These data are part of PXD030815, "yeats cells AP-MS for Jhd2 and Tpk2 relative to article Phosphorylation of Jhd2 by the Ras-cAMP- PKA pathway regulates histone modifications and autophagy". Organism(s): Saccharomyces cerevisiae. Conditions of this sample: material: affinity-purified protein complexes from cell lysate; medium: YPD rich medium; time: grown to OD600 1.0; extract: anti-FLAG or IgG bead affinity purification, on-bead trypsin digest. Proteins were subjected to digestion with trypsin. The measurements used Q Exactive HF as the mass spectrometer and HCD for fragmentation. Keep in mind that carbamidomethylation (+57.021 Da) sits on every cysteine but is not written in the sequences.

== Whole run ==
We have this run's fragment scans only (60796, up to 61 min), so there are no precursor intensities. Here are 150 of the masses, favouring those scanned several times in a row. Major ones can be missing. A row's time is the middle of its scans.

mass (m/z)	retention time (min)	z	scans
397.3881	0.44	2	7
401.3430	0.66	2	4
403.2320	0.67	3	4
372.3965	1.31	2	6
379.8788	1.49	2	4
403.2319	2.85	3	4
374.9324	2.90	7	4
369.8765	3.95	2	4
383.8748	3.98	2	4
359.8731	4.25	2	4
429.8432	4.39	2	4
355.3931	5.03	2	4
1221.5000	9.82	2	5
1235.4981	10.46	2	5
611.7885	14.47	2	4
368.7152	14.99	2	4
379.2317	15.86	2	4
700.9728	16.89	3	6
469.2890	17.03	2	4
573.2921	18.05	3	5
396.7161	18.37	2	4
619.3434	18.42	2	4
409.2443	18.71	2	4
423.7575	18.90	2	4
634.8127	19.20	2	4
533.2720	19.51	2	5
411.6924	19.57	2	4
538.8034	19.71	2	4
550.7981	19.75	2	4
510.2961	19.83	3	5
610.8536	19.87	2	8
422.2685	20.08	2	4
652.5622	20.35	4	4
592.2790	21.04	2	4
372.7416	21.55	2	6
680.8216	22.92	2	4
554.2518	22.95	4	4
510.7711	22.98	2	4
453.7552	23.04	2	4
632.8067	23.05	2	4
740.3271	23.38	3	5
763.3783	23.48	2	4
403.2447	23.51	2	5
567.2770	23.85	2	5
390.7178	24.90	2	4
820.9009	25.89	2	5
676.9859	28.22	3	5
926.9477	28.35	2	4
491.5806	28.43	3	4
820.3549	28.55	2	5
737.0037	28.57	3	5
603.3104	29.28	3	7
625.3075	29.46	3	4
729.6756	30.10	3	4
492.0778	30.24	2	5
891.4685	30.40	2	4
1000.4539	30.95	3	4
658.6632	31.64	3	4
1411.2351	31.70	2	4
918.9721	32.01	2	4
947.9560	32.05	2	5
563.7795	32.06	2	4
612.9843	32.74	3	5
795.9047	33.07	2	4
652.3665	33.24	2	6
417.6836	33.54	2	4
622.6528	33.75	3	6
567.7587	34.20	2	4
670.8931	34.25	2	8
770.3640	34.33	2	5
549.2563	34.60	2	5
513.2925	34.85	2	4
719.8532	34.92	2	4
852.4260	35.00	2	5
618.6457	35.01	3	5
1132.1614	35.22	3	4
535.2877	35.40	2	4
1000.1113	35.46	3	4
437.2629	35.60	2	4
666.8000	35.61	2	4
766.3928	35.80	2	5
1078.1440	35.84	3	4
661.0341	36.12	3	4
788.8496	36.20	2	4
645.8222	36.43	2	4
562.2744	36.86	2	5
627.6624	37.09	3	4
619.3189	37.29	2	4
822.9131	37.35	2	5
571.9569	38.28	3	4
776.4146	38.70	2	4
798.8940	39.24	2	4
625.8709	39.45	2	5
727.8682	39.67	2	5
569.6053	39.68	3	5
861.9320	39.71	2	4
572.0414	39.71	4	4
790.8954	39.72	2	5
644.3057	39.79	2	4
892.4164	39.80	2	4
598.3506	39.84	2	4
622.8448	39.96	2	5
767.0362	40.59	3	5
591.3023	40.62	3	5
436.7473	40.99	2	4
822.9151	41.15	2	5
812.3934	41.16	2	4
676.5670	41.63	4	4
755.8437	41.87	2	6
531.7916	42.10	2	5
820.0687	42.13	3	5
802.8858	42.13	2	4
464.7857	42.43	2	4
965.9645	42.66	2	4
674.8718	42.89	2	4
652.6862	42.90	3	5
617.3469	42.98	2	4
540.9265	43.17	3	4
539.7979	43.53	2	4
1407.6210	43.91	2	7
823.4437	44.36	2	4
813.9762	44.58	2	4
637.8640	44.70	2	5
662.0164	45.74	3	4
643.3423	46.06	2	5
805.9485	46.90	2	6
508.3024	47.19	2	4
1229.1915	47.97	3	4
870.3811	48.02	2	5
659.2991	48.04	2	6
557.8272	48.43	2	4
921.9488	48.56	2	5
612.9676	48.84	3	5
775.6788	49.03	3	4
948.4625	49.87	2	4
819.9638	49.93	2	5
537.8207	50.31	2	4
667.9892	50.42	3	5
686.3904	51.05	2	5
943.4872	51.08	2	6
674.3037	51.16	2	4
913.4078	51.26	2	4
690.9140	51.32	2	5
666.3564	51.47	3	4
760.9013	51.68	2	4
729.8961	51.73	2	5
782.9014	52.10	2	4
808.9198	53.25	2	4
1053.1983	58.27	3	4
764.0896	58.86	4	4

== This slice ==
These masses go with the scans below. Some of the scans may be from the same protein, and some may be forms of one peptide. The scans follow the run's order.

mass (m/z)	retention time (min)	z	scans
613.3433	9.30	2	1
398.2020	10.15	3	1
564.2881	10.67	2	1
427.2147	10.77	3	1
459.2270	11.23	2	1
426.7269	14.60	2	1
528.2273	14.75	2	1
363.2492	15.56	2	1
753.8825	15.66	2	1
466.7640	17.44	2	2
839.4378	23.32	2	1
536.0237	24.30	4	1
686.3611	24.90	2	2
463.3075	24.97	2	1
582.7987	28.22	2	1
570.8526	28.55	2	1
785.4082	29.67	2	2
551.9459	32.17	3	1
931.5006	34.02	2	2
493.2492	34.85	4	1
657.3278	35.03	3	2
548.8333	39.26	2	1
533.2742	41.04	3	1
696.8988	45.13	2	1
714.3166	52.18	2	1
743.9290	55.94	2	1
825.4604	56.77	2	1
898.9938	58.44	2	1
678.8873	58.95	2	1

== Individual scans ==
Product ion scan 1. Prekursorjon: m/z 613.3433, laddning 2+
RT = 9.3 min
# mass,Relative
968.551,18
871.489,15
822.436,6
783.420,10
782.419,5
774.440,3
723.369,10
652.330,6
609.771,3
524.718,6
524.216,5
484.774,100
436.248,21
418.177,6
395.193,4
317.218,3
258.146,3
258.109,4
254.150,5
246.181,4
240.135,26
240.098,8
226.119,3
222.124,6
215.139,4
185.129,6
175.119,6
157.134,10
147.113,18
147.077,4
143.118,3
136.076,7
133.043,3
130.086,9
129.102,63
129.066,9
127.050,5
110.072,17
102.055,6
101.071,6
Sequences that fit:
- EKPPAESAVAVK	secure, 99%
Source protein: Putative proline--tRNA ligase YHR020W (YHR020W, P38708)
Fragment matches: 102.06 = a1, 129.10 = y1-H2O, 130.09 = y1-NH3, 147.11 = y1, 240.14 = b2-H2O, 246.18 = y2, 258.15 = b2, 317.22 = y3, 395.19 = internal PPAE, 436.25 = y9^2, 484.77 = y10^2, 652.33 = b6, 774.44 = y8, 871.49 = y9

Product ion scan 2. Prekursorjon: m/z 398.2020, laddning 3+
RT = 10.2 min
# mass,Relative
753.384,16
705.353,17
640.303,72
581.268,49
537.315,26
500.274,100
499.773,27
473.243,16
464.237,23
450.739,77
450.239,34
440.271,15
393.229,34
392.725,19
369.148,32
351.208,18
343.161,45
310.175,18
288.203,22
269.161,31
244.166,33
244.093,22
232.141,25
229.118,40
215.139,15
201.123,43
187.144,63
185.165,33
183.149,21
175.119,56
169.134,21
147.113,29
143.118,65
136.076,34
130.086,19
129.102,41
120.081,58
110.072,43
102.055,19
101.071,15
Sequences that fit:
- VENPLGSDHPK	secure, 99%
Source protein: Putative proline--tRNA ligase YHR020W (YHR020W, P38708)
Fragment matches: 102.06 = imm. E, 110.07 = imm. H, 129.10 = y1-H2O, 130.09 = y1-NH3, 147.11 = y1, 201.12 = a2, 229.12 = b2, 244.17 = y2, 343.16 = b3, 640.30 = y6, 753.38 = y7

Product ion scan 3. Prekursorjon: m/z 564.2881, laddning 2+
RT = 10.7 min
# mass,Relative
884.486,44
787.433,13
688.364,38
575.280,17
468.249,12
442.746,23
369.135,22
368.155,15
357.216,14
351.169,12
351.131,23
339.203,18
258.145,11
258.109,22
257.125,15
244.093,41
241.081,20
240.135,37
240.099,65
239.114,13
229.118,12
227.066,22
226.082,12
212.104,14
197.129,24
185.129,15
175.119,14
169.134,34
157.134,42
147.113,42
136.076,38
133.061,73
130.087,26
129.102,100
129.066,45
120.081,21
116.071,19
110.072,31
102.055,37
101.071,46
Sequences that fit:
- DQPVLNEGQK	secure, 99%
Source protein: Putative proline--tRNA ligase YHR020W (YHR020W, P38708)
Fragment matches: 101.07 = imm. Q, 102.06 = imm. E, 129.10 = y1-H2O, 130.09 = y1-NH3, 147.11 = y1, 226.08 = b2-H2O, 227.07 = b2-NH3, 244.09 = b2, 258.15 = y2-NH3, 442.75 = y8^2, 575.28 = y5, 688.36 = y6, 787.43 = y7, 884.49 = y8

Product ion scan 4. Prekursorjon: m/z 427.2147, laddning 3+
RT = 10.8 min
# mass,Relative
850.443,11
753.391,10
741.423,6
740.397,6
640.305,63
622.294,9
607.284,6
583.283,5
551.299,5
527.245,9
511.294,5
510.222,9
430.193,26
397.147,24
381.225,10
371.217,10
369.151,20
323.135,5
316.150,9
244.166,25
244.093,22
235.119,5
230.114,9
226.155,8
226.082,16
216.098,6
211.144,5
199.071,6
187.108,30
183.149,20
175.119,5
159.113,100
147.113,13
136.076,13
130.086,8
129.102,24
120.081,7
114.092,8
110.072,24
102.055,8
Against scan 2, the neutral mass is about 87.04 Da heavier. Shared peaks include scan 2's y1, y2, y6 and y7. Moved by the same mass: that scan's b2 to 316.15 (b3 here), b3 to 430.19 (b4 here).
Sequences that fit:
- SVENPLGSDHPK	secure, 99%
Source protein: Putative proline--tRNA ligase YHR020W (YHR020W, P38708)
Fragment matches: 102.06 = imm. E, 110.07 = imm. H, 129.10 = y1-H2O, 130.09 = y1-NH3, 147.11 = y1, 159.11 = a2, 183.15 = internal PL-CO, 187.11 = b2, 211.14 = internal PL, 216.10 = internal EN-CO, 226.08 = internal EN-H2O, 226.16 = y2-H2O, 235.12 = internal HP, 244.09 = internal EN, 244.17 = y2, 316.15 = b3, 381.23 = y3, 397.15 = internal GSDH, 430.19 = b4, 510.22 = b5-NH3, 527.25 = b5, 583.28 = y5, 607.28 = internal PLGSDH, 622.29 = y6-H2O, 640.31 = y6, 753.39 = y7, 850.44 = y8

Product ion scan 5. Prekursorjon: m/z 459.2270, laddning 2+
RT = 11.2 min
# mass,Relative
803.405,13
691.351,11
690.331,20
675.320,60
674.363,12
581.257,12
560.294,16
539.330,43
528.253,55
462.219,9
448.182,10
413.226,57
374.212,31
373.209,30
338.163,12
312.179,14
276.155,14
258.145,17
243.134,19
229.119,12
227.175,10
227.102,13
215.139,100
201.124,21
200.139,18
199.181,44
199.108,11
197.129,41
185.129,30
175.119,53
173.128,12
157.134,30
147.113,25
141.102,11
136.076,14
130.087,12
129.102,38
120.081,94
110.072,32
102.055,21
Sequences that fit:
- ELFDTHR	secure, 99%
Source protein: Putative proline--tRNA ligase YHR020W (YHR020W, P38708)
Fragment matches: 102.06 = a1, 110.07 = imm. H, 120.08 = imm. F, 175.12 = y1, 215.14 = a2, 243.13 = b2, 312.18 = y2, 338.16 = y5^2, 413.23 = y3, 528.25 = y4, 675.32 = y5

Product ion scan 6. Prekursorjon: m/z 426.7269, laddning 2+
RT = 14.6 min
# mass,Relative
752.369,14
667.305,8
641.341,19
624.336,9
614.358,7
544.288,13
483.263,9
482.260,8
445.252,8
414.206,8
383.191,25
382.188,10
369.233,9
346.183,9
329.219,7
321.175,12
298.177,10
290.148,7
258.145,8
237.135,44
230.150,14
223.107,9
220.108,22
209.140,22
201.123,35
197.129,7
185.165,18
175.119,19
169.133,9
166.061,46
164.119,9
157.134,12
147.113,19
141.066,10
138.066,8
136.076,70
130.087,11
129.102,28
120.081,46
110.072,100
Sequences that fit: no confident match

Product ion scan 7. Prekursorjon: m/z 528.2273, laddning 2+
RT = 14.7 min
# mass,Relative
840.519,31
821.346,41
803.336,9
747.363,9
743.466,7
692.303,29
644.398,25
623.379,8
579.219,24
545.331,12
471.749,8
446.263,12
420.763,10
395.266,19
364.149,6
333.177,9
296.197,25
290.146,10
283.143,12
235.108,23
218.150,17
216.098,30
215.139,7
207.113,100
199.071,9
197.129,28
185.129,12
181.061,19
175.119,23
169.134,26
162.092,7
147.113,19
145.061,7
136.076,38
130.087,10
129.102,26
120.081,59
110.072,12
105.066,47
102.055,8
Sequences that fit:
- SFELCEDR	secure, 99%
Source protein: Kelch repeat-containing protein 3 (KEL3, Q08979)
Fragment matches: 102.06 = imm. E, 120.08 = imm. F, 175.12 = y1, 207.11 = a2, 235.11 = b2, 290.15 = y2, 364.15 = b3, 579.22 = y4, 692.30 = y5, 803.34 = y6-H2O, 821.35 = y6
Further peaks fit a co-eluting peptide: SQPVVVIDAK, charge 2, m/z 528.31; its peaks: 147.11 = y1, 216.10 = b2, 218.15 = y2, 333.18 = y3, 446.26 = y4, 545.33 = y5, 644.40 = y6, 743.47 = y7, 840.52 = y8

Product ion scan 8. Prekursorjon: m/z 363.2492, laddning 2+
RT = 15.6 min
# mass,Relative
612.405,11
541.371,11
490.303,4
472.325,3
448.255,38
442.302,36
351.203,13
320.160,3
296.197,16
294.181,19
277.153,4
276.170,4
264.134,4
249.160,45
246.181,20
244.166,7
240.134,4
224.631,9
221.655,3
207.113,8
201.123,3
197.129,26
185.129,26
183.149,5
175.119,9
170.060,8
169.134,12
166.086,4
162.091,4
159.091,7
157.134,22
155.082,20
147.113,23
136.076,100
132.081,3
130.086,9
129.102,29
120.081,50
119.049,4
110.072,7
Sequences that fit:
- LAVPVVK	secure, 98%
Source protein: Putative proline--tRNA ligase YHR020W (YHR020W, P38708)
Fragment matches: 129.10 = y1-H2O, 130.09 = y1-NH3, 147.11 = y1, 157.13 = a2, 185.13 = b2, 221.66 = y4^2, 246.18 = y2, 296.20 = internal VPV, 442.30 = y4, 541.37 = y5, 612.41 = y6

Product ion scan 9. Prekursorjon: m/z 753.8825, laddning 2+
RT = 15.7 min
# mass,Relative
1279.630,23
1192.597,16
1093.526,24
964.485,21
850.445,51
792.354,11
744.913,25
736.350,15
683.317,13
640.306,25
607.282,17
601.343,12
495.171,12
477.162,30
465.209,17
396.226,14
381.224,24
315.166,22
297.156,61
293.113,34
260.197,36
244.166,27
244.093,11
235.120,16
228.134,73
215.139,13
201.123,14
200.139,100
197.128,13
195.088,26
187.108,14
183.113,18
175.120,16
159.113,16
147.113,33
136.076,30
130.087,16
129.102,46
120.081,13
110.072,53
Against scan 4, the neutral mass is about 227.13 Da heavier. The peaks in common include that scan's y1, y2, y3, y6 and y8.
Sequences that fit:
- NLSVENPLGSDHPK	secure, 99%
Source protein: Putative proline--tRNA ligase YHR020W (YHR020W, P38708)
Fragment matches: 110.07 = imm. H, 129.10 = y1-H2O, 130.09 = y1-NH3, 147.11 = y1, 159.11 = internal SV-CO, 183.11 = internal LS-H2O, 187.11 = internal SV, 200.14 = a2, 201.12 = internal LS, 228.13 = b2, 235.12 = internal HP, 244.09 = internal EN, 244.17 = y2, 297.16 = b3-H2O, 315.17 = b3, 381.22 = y3, 396.23 = b4-H2O, 607.28 = internal PLGSDH, 640.31 = y6, 850.45 = y8, 964.49 = y9, 1093.53 = y10, 1192.60 = y11, 1279.63 = y12

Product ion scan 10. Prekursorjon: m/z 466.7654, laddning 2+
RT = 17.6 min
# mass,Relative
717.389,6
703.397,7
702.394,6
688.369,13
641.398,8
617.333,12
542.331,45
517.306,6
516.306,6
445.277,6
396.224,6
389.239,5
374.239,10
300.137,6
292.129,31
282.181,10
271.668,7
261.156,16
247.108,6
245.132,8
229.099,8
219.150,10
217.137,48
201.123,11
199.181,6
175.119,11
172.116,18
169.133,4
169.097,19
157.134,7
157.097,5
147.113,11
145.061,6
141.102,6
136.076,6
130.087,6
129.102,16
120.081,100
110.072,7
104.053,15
Sequences that fit:
- SGFVPALNK	secure, 99%
Source protein: Putative proline--tRNA ligase YHR020W (YHR020W, P38708)
Fragment matches: 120.08 = imm. F, 129.10 = y1-H2O, 130.09 = y1-NH3, 141.10 = internal PA-CO, 145.06 = b2, 147.11 = y1, 169.10 = internal PA, 261.16 = y2, 271.67 = y5^2, 282.18 = internal PAL, 292.13 = b3, 374.24 = y3, 396.22 = internal PALN, 445.28 = y4, 542.33 = y5, 641.40 = y6

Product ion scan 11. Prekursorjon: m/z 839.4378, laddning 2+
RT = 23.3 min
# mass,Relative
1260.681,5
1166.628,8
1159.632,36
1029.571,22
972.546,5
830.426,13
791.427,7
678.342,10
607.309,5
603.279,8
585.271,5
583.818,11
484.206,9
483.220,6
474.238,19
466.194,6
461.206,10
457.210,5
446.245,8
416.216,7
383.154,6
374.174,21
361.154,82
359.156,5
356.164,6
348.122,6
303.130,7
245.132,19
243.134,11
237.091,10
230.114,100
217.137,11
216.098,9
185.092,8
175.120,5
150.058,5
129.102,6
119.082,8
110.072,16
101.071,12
Sequences that fit:
- QSTTTPSALIANATSSK	probable, 90%
Source protein: Putative proline--tRNA ligase YHR020W (YHR020W, P38708)
Fragment matches: 101.07 = a1, 129.10 = y1-H2O, 216.10 = b2, 607.31 = y6, 678.34 = y7, 791.43 = y8, 830.43 = parent-H2O^2, 1159.63 = y12, 1260.68 = y13

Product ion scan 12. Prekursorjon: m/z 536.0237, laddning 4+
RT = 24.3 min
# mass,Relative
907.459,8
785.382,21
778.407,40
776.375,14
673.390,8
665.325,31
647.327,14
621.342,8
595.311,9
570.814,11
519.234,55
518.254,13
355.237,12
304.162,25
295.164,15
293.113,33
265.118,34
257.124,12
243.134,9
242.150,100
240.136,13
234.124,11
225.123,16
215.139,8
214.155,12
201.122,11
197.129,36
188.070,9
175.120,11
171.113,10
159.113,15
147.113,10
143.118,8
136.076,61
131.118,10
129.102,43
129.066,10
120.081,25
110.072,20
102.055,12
Sequences that fit:
- QIELEHVDITSVEKPSCR as its M+1 isotope	probable, 90%
Source protein: Kelch repeat-containing protein 3 (KEL3, Q08979)
Fragment matches: 102.06 = imm. E, 110.07 = imm. H, 175.12 = y1, 214.16 = a2, 225.12 = b2-NH3, 242.15 = b2, 519.23 = y4, 595.31 = b5-H2O, 647.33 = y5, 776.38 = y6

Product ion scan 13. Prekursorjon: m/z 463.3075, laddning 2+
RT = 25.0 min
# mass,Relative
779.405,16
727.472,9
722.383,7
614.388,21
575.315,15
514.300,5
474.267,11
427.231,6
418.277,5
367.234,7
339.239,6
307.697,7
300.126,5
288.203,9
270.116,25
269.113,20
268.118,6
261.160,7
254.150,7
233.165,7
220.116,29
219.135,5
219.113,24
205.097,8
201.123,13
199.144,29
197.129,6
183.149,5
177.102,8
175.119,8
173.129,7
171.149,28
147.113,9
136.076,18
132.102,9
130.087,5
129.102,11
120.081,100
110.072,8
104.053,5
Sequences that fit:
- VVIPVGITK	uncertain, 60%
Source protein: Putative proline--tRNA ligase YHR020W (YHR020W, P38708), if the peptide is right
Fragment matches: 129.10 = y1-H2O, 130.09 = y1-NH3, 147.11 = y1, 171.15 = a2, 199.14 = b2, 201.12 = y4-NH3^2, 254.15 = internal PVG, 307.70 = y6^2, 367.23 = internal IPVG, 614.39 = y6, 727.47 = y7

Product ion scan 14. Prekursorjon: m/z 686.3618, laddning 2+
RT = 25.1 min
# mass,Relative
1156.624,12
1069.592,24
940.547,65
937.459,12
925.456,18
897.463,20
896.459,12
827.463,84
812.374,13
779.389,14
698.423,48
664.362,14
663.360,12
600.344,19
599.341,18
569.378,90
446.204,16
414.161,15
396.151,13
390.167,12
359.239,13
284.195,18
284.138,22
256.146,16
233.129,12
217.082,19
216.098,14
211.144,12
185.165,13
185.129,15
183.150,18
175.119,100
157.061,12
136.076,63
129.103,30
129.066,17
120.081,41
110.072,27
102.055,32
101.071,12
Sequences that fit:
- AGSSELEEPIAIR	secure, 99%
Source protein: Putative proline--tRNA ligase YHR020W (YHR020W, P38708)
Fragment matches: 101.07 = a2, 102.06 = imm. E, 129.07 = b2, 175.12 = y1, 183.15 = internal PI-CO, 185.13 = internal IA, 211.14 = internal PI, 216.10 = b3, 217.08 = internal SE, 359.24 = y3, 414.16 = b5-H2O, 569.38 = y5, 698.42 = y6, 827.46 = y7, 940.55 = y8, 1069.59 = y9, 1156.62 = y10

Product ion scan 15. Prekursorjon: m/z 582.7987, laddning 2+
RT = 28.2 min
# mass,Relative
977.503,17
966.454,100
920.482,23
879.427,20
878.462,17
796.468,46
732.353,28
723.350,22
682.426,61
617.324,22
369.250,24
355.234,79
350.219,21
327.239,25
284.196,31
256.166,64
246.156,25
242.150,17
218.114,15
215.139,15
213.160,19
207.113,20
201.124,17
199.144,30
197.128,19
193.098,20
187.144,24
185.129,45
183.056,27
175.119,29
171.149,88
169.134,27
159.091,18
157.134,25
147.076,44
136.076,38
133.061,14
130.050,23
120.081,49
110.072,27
Sequences that fit:
- VVSFDELEAR	secure, 99%
Source protein: Putative proline--tRNA ligase YHR020W (YHR020W, P38708)
Fragment matches: 120.08 = imm. F, 171.15 = a2, 175.12 = y1, 199.14 = b2, 246.16 = y2, 617.32 = y5, 732.35 = y6, 879.43 = y7, 966.45 = y8

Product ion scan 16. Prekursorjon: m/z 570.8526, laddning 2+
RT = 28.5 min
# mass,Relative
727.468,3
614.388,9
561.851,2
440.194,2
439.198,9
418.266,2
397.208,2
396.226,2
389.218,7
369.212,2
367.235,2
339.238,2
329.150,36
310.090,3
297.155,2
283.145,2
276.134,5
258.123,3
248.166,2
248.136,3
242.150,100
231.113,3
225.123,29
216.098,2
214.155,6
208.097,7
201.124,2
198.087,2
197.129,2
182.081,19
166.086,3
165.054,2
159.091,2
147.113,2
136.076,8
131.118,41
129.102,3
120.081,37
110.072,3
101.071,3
Sequences that fit:
- QSVVIPVGITK	probable, 85%
Source protein: Putative proline--tRNA ligase YHR020W (YHR020W, P38708)
Fragment matches: 101.07 = a1, 129.10 = y1-H2O, 147.11 = y1, 198.09 = b2-H2O, 216.10 = b2, 297.16 = b3-H2O, 396.23 = b4-H2O, 397.21 = b4-NH3, 418.27 = y4, 561.85 = parent-H2O^2, 614.39 = y6, 727.47 = y7

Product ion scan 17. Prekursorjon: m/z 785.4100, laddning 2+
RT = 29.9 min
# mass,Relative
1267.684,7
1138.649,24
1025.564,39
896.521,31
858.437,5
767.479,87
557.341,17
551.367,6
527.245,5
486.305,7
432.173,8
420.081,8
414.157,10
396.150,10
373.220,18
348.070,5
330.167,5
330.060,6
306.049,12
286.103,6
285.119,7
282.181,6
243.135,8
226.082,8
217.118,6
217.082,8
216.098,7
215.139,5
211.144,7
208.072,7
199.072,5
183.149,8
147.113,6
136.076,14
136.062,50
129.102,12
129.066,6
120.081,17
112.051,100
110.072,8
Relative to scan 14, this peptide measures about 198.10 Da heavier. Recurring here: scan 14's b2 and b3. Moved by the same mass: scan 14's y1 to 373.22 (y3 here), y3 to 557.34 (y5 here), y5 to 767.48 (y7 here), y6 to 896.52 (y8 here), y7 to 1025.56 (y9 here).
Sequences that fit:
- AGSSELEEPIAIRPT	secure, 99%
Source protein: Putative proline--tRNA ligase YHR020W (YHR020W, P38708)
Fragment matches: 129.07 = b2, 183.15 = internal PI-CO, 199.07 = internal SE-H2O, 211.14 = internal PI, 215.14 = internal EL-CO, 216.10 = b3, 217.08 = internal SE, 217.12 = y2, 243.14 = internal EL, 282.18 = internal PIA, 285.12 = b4-H2O, 330.17 = internal SEL, 373.22 = y3, 432.17 = b5, 486.31 = y4, 527.25 = b6-H2O, 551.37 = internal PIAIR, 557.34 = y5, 767.48 = y7, 896.52 = y8, 1025.56 = y9, 1138.65 = y10, 1267.68 = y11

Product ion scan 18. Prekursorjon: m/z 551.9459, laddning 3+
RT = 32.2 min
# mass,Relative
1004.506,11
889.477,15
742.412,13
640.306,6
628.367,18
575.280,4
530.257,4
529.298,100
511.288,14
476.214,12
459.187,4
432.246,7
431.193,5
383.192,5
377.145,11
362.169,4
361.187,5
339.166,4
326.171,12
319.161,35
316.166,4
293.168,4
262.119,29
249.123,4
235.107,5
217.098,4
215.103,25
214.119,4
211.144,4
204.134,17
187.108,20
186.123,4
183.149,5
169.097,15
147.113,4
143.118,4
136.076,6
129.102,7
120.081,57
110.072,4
Sequences that fit:
- FNLSVENPLGSDHPK	uncertain, 40%
Source protein: Putative proline--tRNA ligase YHR020W (YHR020W, P38708), if the peptide is right
Fragment matches: 110.07 = imm. H, 120.08 = imm. F, 129.10 = y1-H2O, 147.11 = y1, 262.12 = b2, 640.31 = y6

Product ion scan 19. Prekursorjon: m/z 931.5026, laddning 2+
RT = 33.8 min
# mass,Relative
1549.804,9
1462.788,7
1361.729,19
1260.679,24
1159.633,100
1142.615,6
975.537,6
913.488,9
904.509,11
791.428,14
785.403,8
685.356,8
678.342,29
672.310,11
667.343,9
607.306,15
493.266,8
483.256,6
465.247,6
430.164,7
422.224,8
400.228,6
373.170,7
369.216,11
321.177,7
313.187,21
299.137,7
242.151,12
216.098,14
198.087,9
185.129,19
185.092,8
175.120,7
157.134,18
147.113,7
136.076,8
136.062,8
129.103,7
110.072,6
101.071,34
Against scan 11, the neutral mass is about 184.13 Da heavier. Recurring here: that scan's y6, y7, y8, y12 and y13.
Sequences that fit:
- ALQSTTTPSALIANATSSK	probable, 90%
Source protein: Putative proline--tRNA ligase YHR020W (YHR020W, P38708)
Fragment matches: 101.07 = imm. Q, 129.10 = y1-H2O, 147.11 = y1, 157.13 = a2, 185.09 = internal PS, 185.13 = b2, 198.09 = internal QS-H2O, 216.10 = internal QS, 242.15 = internal LQ, 313.19 = b3, 321.18 = y3, 369.22 = internal PSAL, 422.22 = y4, 483.26 = b5-H2O, 493.27 = y5, 607.31 = y6, 678.34 = y7, 685.36 = b7-H2O, 791.43 = y8, 904.51 = y9, 1142.62 = y12-NH3, 1159.63 = y12, 1260.68 = y13, 1361.73 = y14, 1462.79 = y15, 1549.80 = y16

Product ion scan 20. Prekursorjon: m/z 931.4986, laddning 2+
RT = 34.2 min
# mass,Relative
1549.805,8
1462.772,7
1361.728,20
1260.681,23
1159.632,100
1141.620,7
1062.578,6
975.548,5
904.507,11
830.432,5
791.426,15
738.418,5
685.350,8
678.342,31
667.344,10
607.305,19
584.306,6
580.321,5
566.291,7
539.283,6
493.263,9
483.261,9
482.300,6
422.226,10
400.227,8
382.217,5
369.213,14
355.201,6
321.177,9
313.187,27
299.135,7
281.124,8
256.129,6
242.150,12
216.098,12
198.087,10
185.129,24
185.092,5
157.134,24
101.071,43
The same precursor as scan 19 and at about the same time. Recurring here: that scan's y7, y8, y9, y12, y13, y14, y15 and y16.
Sequences that fit:
- ALQSTTTPSALIANATSSK	secure, 99%
Source protein: Putative proline--tRNA ligase YHR020W (YHR020W, P38708)
Fragment matches: 101.07 = imm. Q, 157.13 = a2, 185.09 = internal PS, 185.13 = b2, 198.09 = internal QS-H2O, 216.10 = internal QS, 242.15 = internal LQ, 256.13 = internal PSA, 313.19 = b3, 321.18 = y3, 369.21 = internal PSAL, 422.23 = y4, 482.30 = internal PSALI, 483.26 = b5-H2O, 493.26 = y5, 580.32 = y12^2, 584.31 = b6-H2O, 607.31 = y6, 678.34 = y7, 685.35 = b7-H2O, 791.43 = y8, 830.43 = y17-H2O^2, 904.51 = y9, 975.55 = y10, 1062.58 = y11, 1141.62 = y12-H2O, 1159.63 = y12, 1260.68 = y13, 1361.73 = y14, 1462.77 = y15, 1549.81 = y16

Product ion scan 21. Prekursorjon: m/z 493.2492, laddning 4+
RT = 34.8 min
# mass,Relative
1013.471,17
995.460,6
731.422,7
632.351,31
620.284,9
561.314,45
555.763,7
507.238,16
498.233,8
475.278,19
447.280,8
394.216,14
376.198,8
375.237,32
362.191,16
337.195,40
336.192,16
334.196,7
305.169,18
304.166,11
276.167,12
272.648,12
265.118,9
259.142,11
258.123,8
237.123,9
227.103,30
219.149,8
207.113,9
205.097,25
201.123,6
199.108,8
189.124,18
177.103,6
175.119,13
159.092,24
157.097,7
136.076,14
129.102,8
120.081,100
Sequences that fit:
- EKDHVEGFAPEVAWVTR	secure, 99%
Source protein: Putative proline--tRNA ligase YHR020W (YHR020W, P38708)
Fragment matches: 120.08 = imm. F, 159.09 = imm. W, 175.12 = y1, 177.10 = internal GF-CO, 199.11 = internal PE-CO, 201.12 = internal VT, 205.10 = internal GF, 227.10 = internal PE, 258.12 = internal AW, 259.14 = y2-NH3, 272.65 = y4-NH3^2, 276.17 = y2, 375.24 = y3, 498.23 = b9-H2O^2, 507.24 = b9^2, 555.76 = b10^2, 561.31 = y4, 620.28 = b11^2, 632.35 = y5, 731.42 = y6, 995.46 = b9-H2O, 1013.47 = b9

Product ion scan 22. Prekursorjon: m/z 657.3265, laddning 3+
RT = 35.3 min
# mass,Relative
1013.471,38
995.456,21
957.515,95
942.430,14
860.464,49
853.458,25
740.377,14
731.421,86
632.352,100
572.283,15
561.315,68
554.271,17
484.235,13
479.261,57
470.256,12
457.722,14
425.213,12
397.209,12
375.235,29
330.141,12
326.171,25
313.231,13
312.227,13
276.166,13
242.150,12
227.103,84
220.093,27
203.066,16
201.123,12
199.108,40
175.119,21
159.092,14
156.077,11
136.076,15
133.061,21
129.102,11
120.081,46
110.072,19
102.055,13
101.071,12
The same neutral mass as scan 21, at another charge and at about the same time. Recurring here: scan 21's b9, y1, y2, y3, y4, y5 and y6.
Sequences that fit:
- EKDHVEGFAPEVAWVTR	probable, 90%
Source protein: Putative proline--tRNA ligase YHR020W (YHR020W, P38708)
Fragment matches: 102.06 = a1, 110.07 = imm. H, 120.08 = imm. F, 159.09 = imm. W, 175.12 = y1, 199.11 = internal PE-CO, 201.12 = internal VT, 227.10 = internal PE, 276.17 = y2, 326.17 = internal PEV, 375.24 = y3, 397.21 = internal APEV, 470.26 = y8-H2O^2, 479.26 = y8^2, 561.32 = y4, 632.35 = y5, 731.42 = y6, 860.46 = y7, 942.43 = b8, 957.52 = y8, 995.46 = b9-H2O, 1013.47 = b9

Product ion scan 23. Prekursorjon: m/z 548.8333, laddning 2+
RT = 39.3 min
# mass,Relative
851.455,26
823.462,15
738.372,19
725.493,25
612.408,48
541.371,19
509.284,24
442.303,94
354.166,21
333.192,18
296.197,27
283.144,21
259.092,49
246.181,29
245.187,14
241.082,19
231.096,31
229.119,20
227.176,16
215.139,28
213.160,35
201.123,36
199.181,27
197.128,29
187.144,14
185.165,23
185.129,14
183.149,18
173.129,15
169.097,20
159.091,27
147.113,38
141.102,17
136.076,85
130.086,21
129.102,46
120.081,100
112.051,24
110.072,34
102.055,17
Compared with scan 8, the neutral mass is about 371.17 Da heavier. Recurring here: that scan's y1, y2, y4, y5 and y6.
Sequences that fit:
- EELLAVPVVK	secure, 99%
Source protein: Putative proline--tRNA ligase YHR020W (YHR020W, P38708)
Fragment matches: 102.06 = a1, 129.10 = y1-H2O, 130.09 = y1-NH3, 147.11 = y1, 231.10 = a2, 241.08 = b2-H2O, 246.18 = y2, 259.09 = b2, 296.20 = internal VPV, 354.17 = b3-H2O, 442.30 = y4, 541.37 = y5, 612.41 = y6, 725.49 = y7

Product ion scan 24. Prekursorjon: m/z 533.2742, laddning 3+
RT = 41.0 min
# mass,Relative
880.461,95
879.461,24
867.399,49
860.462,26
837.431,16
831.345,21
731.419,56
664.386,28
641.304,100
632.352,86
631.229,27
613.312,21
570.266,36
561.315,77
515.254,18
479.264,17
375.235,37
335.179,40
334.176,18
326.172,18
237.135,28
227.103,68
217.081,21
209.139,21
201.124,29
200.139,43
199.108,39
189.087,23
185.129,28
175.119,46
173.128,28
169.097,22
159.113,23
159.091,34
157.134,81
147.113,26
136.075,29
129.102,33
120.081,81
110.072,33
Compared with scan 22, the neutral mass is about 372.16 Da lighter. The peaks in common include scan 22's y1, y3, y4, y5, y6, y7 and y8^2. Moved by the same mass: scan 22's b8 to 570.27 (b5 here), b9 to 641.30 (b6 here).
Sequences that fit:
- HVEGFAPEVAWVTR	secure, 99%
Source protein: Putative proline--tRNA ligase YHR020W (YHR020W, P38708)
Fragment matches: 110.07 = imm. H, 120.08 = imm. F, 159.09 = imm. W, 169.10 = internal AP, 173.13 = internal VT-CO, 175.12 = y1, 199.11 = internal PE-CO, 201.12 = internal VT, 209.14 = a2, 227.10 = internal PE, 237.14 = b2, 326.17 = internal PEV, 375.24 = y3, 479.26 = y8^2, 561.32 = y4, 570.27 = b5, 613.31 = a6, 632.35 = y5, 641.30 = b6, 731.42 = y6, 860.46 = y7, 867.40 = b8

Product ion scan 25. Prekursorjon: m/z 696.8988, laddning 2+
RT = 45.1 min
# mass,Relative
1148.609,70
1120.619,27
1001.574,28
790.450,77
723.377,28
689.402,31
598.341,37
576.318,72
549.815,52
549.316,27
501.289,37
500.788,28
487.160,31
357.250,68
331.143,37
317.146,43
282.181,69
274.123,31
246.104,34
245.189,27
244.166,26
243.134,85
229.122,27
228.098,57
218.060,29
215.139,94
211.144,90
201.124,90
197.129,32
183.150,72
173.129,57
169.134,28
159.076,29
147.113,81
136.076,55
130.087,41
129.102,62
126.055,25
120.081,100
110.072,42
Sequences that fit:
- SSAAVAVHPSGIALL	uncertain, 60%
Source protein: Kelch repeat-containing protein 3 (KEL3, Q08979), if the peptide is right
Fragment matches: 110.07 = imm. H, 228.10 = b3-H2O, 245.19 = y2, 317.15 = b4, 723.38 = b8, 1148.61 = b13

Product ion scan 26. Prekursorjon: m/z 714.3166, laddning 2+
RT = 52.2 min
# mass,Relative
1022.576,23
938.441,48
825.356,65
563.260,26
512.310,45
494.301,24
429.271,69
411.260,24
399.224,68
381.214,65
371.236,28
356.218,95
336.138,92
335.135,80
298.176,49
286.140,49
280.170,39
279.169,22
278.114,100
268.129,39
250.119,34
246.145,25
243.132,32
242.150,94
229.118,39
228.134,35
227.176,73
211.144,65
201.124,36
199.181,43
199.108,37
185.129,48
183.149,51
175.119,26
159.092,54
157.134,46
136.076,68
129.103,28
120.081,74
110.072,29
Sequences that fit:
- SDTWLFDCVER	probable, 85%
Source protein: Kelch repeat-containing protein 3 (KEL3, Q08979)
Fragment matches: 120.08 = imm. F, 159.09 = imm. W, 175.12 = y1, 563.26 = y4, 825.36 = y6, 938.44 = y7

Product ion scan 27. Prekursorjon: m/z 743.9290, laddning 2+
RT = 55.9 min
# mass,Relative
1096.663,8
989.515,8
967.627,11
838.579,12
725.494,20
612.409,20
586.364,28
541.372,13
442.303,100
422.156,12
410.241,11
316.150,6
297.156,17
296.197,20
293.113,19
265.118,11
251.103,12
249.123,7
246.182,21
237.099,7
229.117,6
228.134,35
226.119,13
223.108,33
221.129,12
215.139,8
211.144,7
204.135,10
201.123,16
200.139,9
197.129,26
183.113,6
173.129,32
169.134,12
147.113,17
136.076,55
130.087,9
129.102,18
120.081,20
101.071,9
Relative to scan 23, the neutral mass is about 390.19 Da heavier. Shared peaks include that scan's y1, y2, y4, y5, y6 and y7.
Sequences that fit:
- AGVYEELLAVPVVK	secure, 99%
Source protein: Putative proline--tRNA ligase YHR020W (YHR020W, P38708)
Fragment matches: 101.07 = a2, 129.10 = y1-H2O, 130.09 = y1-NH3, 136.08 = imm. Y, 147.11 = y1, 169.13 = internal VP-CO, 197.13 = internal VP, 200.14 = a3, 228.13 = b3, 246.18 = y2, 265.12 = internal YE-CO, 293.11 = internal YE, 296.20 = internal VPV, 422.16 = internal YEE, 442.30 = y4, 541.37 = y5, 612.41 = y6, 725.49 = y7, 838.58 = y8, 967.63 = y9, 1096.66 = y10

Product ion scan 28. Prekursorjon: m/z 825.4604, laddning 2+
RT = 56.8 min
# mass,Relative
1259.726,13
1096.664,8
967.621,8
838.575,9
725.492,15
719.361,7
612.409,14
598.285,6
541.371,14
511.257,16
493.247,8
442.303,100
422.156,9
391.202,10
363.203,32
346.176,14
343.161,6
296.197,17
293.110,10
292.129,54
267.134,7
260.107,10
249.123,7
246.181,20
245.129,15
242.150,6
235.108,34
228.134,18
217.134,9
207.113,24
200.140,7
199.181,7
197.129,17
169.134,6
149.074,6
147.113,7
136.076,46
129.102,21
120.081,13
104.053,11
Against scan 27, the neutral mass is about 163.06 Da heavier. The peaks in common include that scan's y2, y4, y5, y6, y7, y8, y9 and y10. Moved by the same mass: scan 27's b3 to 391.20 (b4 here).
Sequences that fit:
- YAGVYEELLAVPVVK	secure, 99%
Source protein: Putative proline--tRNA ligase YHR020W (YHR020W, P38708)
Fragment matches: 129.10 = y1-H2O, 136.08 = imm. Y, 147.11 = y1, 169.13 = internal VP-CO, 197.13 = internal VP, 207.11 = a2, 228.13 = internal AGV, 235.11 = b2, 246.18 = y2, 292.13 = b3, 296.20 = internal VPV, 363.20 = a4, 391.20 = b4, 422.16 = internal YEE, 442.30 = y4, 541.37 = y5, 612.41 = y6, 725.49 = y7, 838.58 = y8, 967.62 = y9, 1096.66 = y10, 1259.73 = y11

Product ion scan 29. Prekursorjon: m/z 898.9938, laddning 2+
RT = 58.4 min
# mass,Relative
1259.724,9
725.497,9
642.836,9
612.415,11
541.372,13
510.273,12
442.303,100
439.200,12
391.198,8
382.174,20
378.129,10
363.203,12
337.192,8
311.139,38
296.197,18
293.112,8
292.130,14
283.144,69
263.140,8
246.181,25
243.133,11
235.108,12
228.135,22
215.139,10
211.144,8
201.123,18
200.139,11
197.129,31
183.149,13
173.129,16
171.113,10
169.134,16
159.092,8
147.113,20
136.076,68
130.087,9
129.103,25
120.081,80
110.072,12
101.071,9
Against scan 28, the neutral mass is about 147.07 Da heavier. Shared peaks include that scan's y1, y2, y4, y5, y6, y7 and y11. Moved by the same mass: that scan's b2 to 382.17 (b3 here), b3 to 439.20 (b4 here).
Sequences that fit:
- FYAGVYEELLAVPVVK	secure, 99%
Source protein: Putative proline--tRNA ligase YHR020W (YHR020W, P38708)
Fragment matches: 120.08 = imm. F, 129.10 = y1-H2O, 130.09 = y1-NH3, 136.08 = imm. Y, 147.11 = y1, 169.13 = internal VP-CO, 171.11 = internal AV, 197.13 = internal VP, 215.14 = internal EL-CO, 228.14 = internal AGV, 235.11 = internal YA, 243.13 = internal EL, 246.18 = y2, 263.14 = internal VY, 283.14 = a2, 292.13 = internal YAG, 293.11 = internal YE, 296.20 = internal VPV, 311.14 = b2, 382.17 = b3, 391.20 = internal YAGV, 439.20 = b4, 442.30 = y4, 541.37 = y5, 612.42 = y6, 725.50 = y7, 1259.72 = y11

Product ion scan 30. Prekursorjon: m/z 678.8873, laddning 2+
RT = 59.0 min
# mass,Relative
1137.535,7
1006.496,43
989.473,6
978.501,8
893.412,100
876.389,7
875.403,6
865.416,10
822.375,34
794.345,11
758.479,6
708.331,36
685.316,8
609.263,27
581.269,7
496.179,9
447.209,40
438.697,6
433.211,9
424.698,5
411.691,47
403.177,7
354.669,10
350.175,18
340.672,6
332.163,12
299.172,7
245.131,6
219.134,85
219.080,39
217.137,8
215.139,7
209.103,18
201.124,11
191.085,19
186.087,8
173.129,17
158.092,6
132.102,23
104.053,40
Sequences that fit:
- ELQDLLNSILAK	uncertain, 60%
Source protein: Kelch repeat-containing protein 3 (KEL3, Q08979), if the peptide is right
Fragment matches: 201.12 = y2-NH3, 215.14 = a2, 758.48 = y7

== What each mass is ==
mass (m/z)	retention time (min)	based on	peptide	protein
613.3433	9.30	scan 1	EKPPAESAVAVK	YHR020W
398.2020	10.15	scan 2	VENPLGSDHPK	YHR020W
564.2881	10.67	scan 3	DQPVLNEGQK	YHR020W
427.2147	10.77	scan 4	SVENPLGSDHPK	YHR020W
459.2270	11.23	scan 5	ELFDTHR	YHR020W
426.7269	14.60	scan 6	unknown	-
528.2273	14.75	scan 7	SFELCEDR	KEL3
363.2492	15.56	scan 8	LAVPVVK	YHR020W
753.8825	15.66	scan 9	NLSVENPLGSDHPK	YHR020W
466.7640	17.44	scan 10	SGFVPALNK	YHR020W
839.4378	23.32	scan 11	QSTTTPSALIANATSSK	YHR020W
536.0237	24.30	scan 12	QIELEHVDITSVEKPSCR as its M+1 isotope	KEL3
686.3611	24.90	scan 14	AGSSELEEPIAIR	YHR020W
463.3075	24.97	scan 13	VVIPVGITK (uncertain)	YHR020W, if the peptide is right
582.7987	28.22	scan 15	VVSFDELEAR	YHR020W
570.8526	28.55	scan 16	QSVVIPVGITK	YHR020W
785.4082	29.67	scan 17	AGSSELEEPIAIRPT	YHR020W
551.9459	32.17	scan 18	FNLSVENPLGSDHPK (only a guess)	YHR020W, if the peptide is right
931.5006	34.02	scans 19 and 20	ALQSTTTPSALIANATSSK	YHR020W
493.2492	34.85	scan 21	EKDHVEGFAPEVAWVTR	YHR020W
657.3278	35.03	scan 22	EKDHVEGFAPEVAWVTR	YHR020W
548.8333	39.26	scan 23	EELLAVPVVK	YHR020W
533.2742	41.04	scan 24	HVEGFAPEVAWVTR	YHR020W
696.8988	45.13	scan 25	SSAAVAVHPSGIALL (uncertain)	KEL3, if the peptide is right
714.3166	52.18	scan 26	SDTWLFDCVER	KEL3
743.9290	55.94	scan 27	AGVYEELLAVPVVK	YHR020W
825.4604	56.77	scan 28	YAGVYEELLAVPVVK	YHR020W
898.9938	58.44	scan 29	FYAGVYEELLAVPVVK	YHR020W
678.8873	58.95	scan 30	ELQDLLNSILAK (uncertain)	KEL3, if the peptide is right

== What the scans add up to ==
- Scans 1, 2, 3, 4, 5, 8, 9, 10, 11, 14, 15, 16, 17, 19, 20, 21, 22, 23, 24, 27, 28 and 29: 20 peptides of Putative proline--tRNA ligase YHR020W (YHR020W, P38708). These scans cover residues 14-25, 46-64, 261-292, 363-378, 424-437, 475-485, 563-572, 590-596, 603-611 and 661-670 of its 688 residues. Scans 13 and 18 may belong here too.
- Scans 7, 12 and 26: 3 peptides of Kelch repeat-containing protein 3 (KEL3, Q08979). These scans cover residues 62-79, 170-180 and 610-617 of its 651 residues. Scans 25 and 30 may belong here too.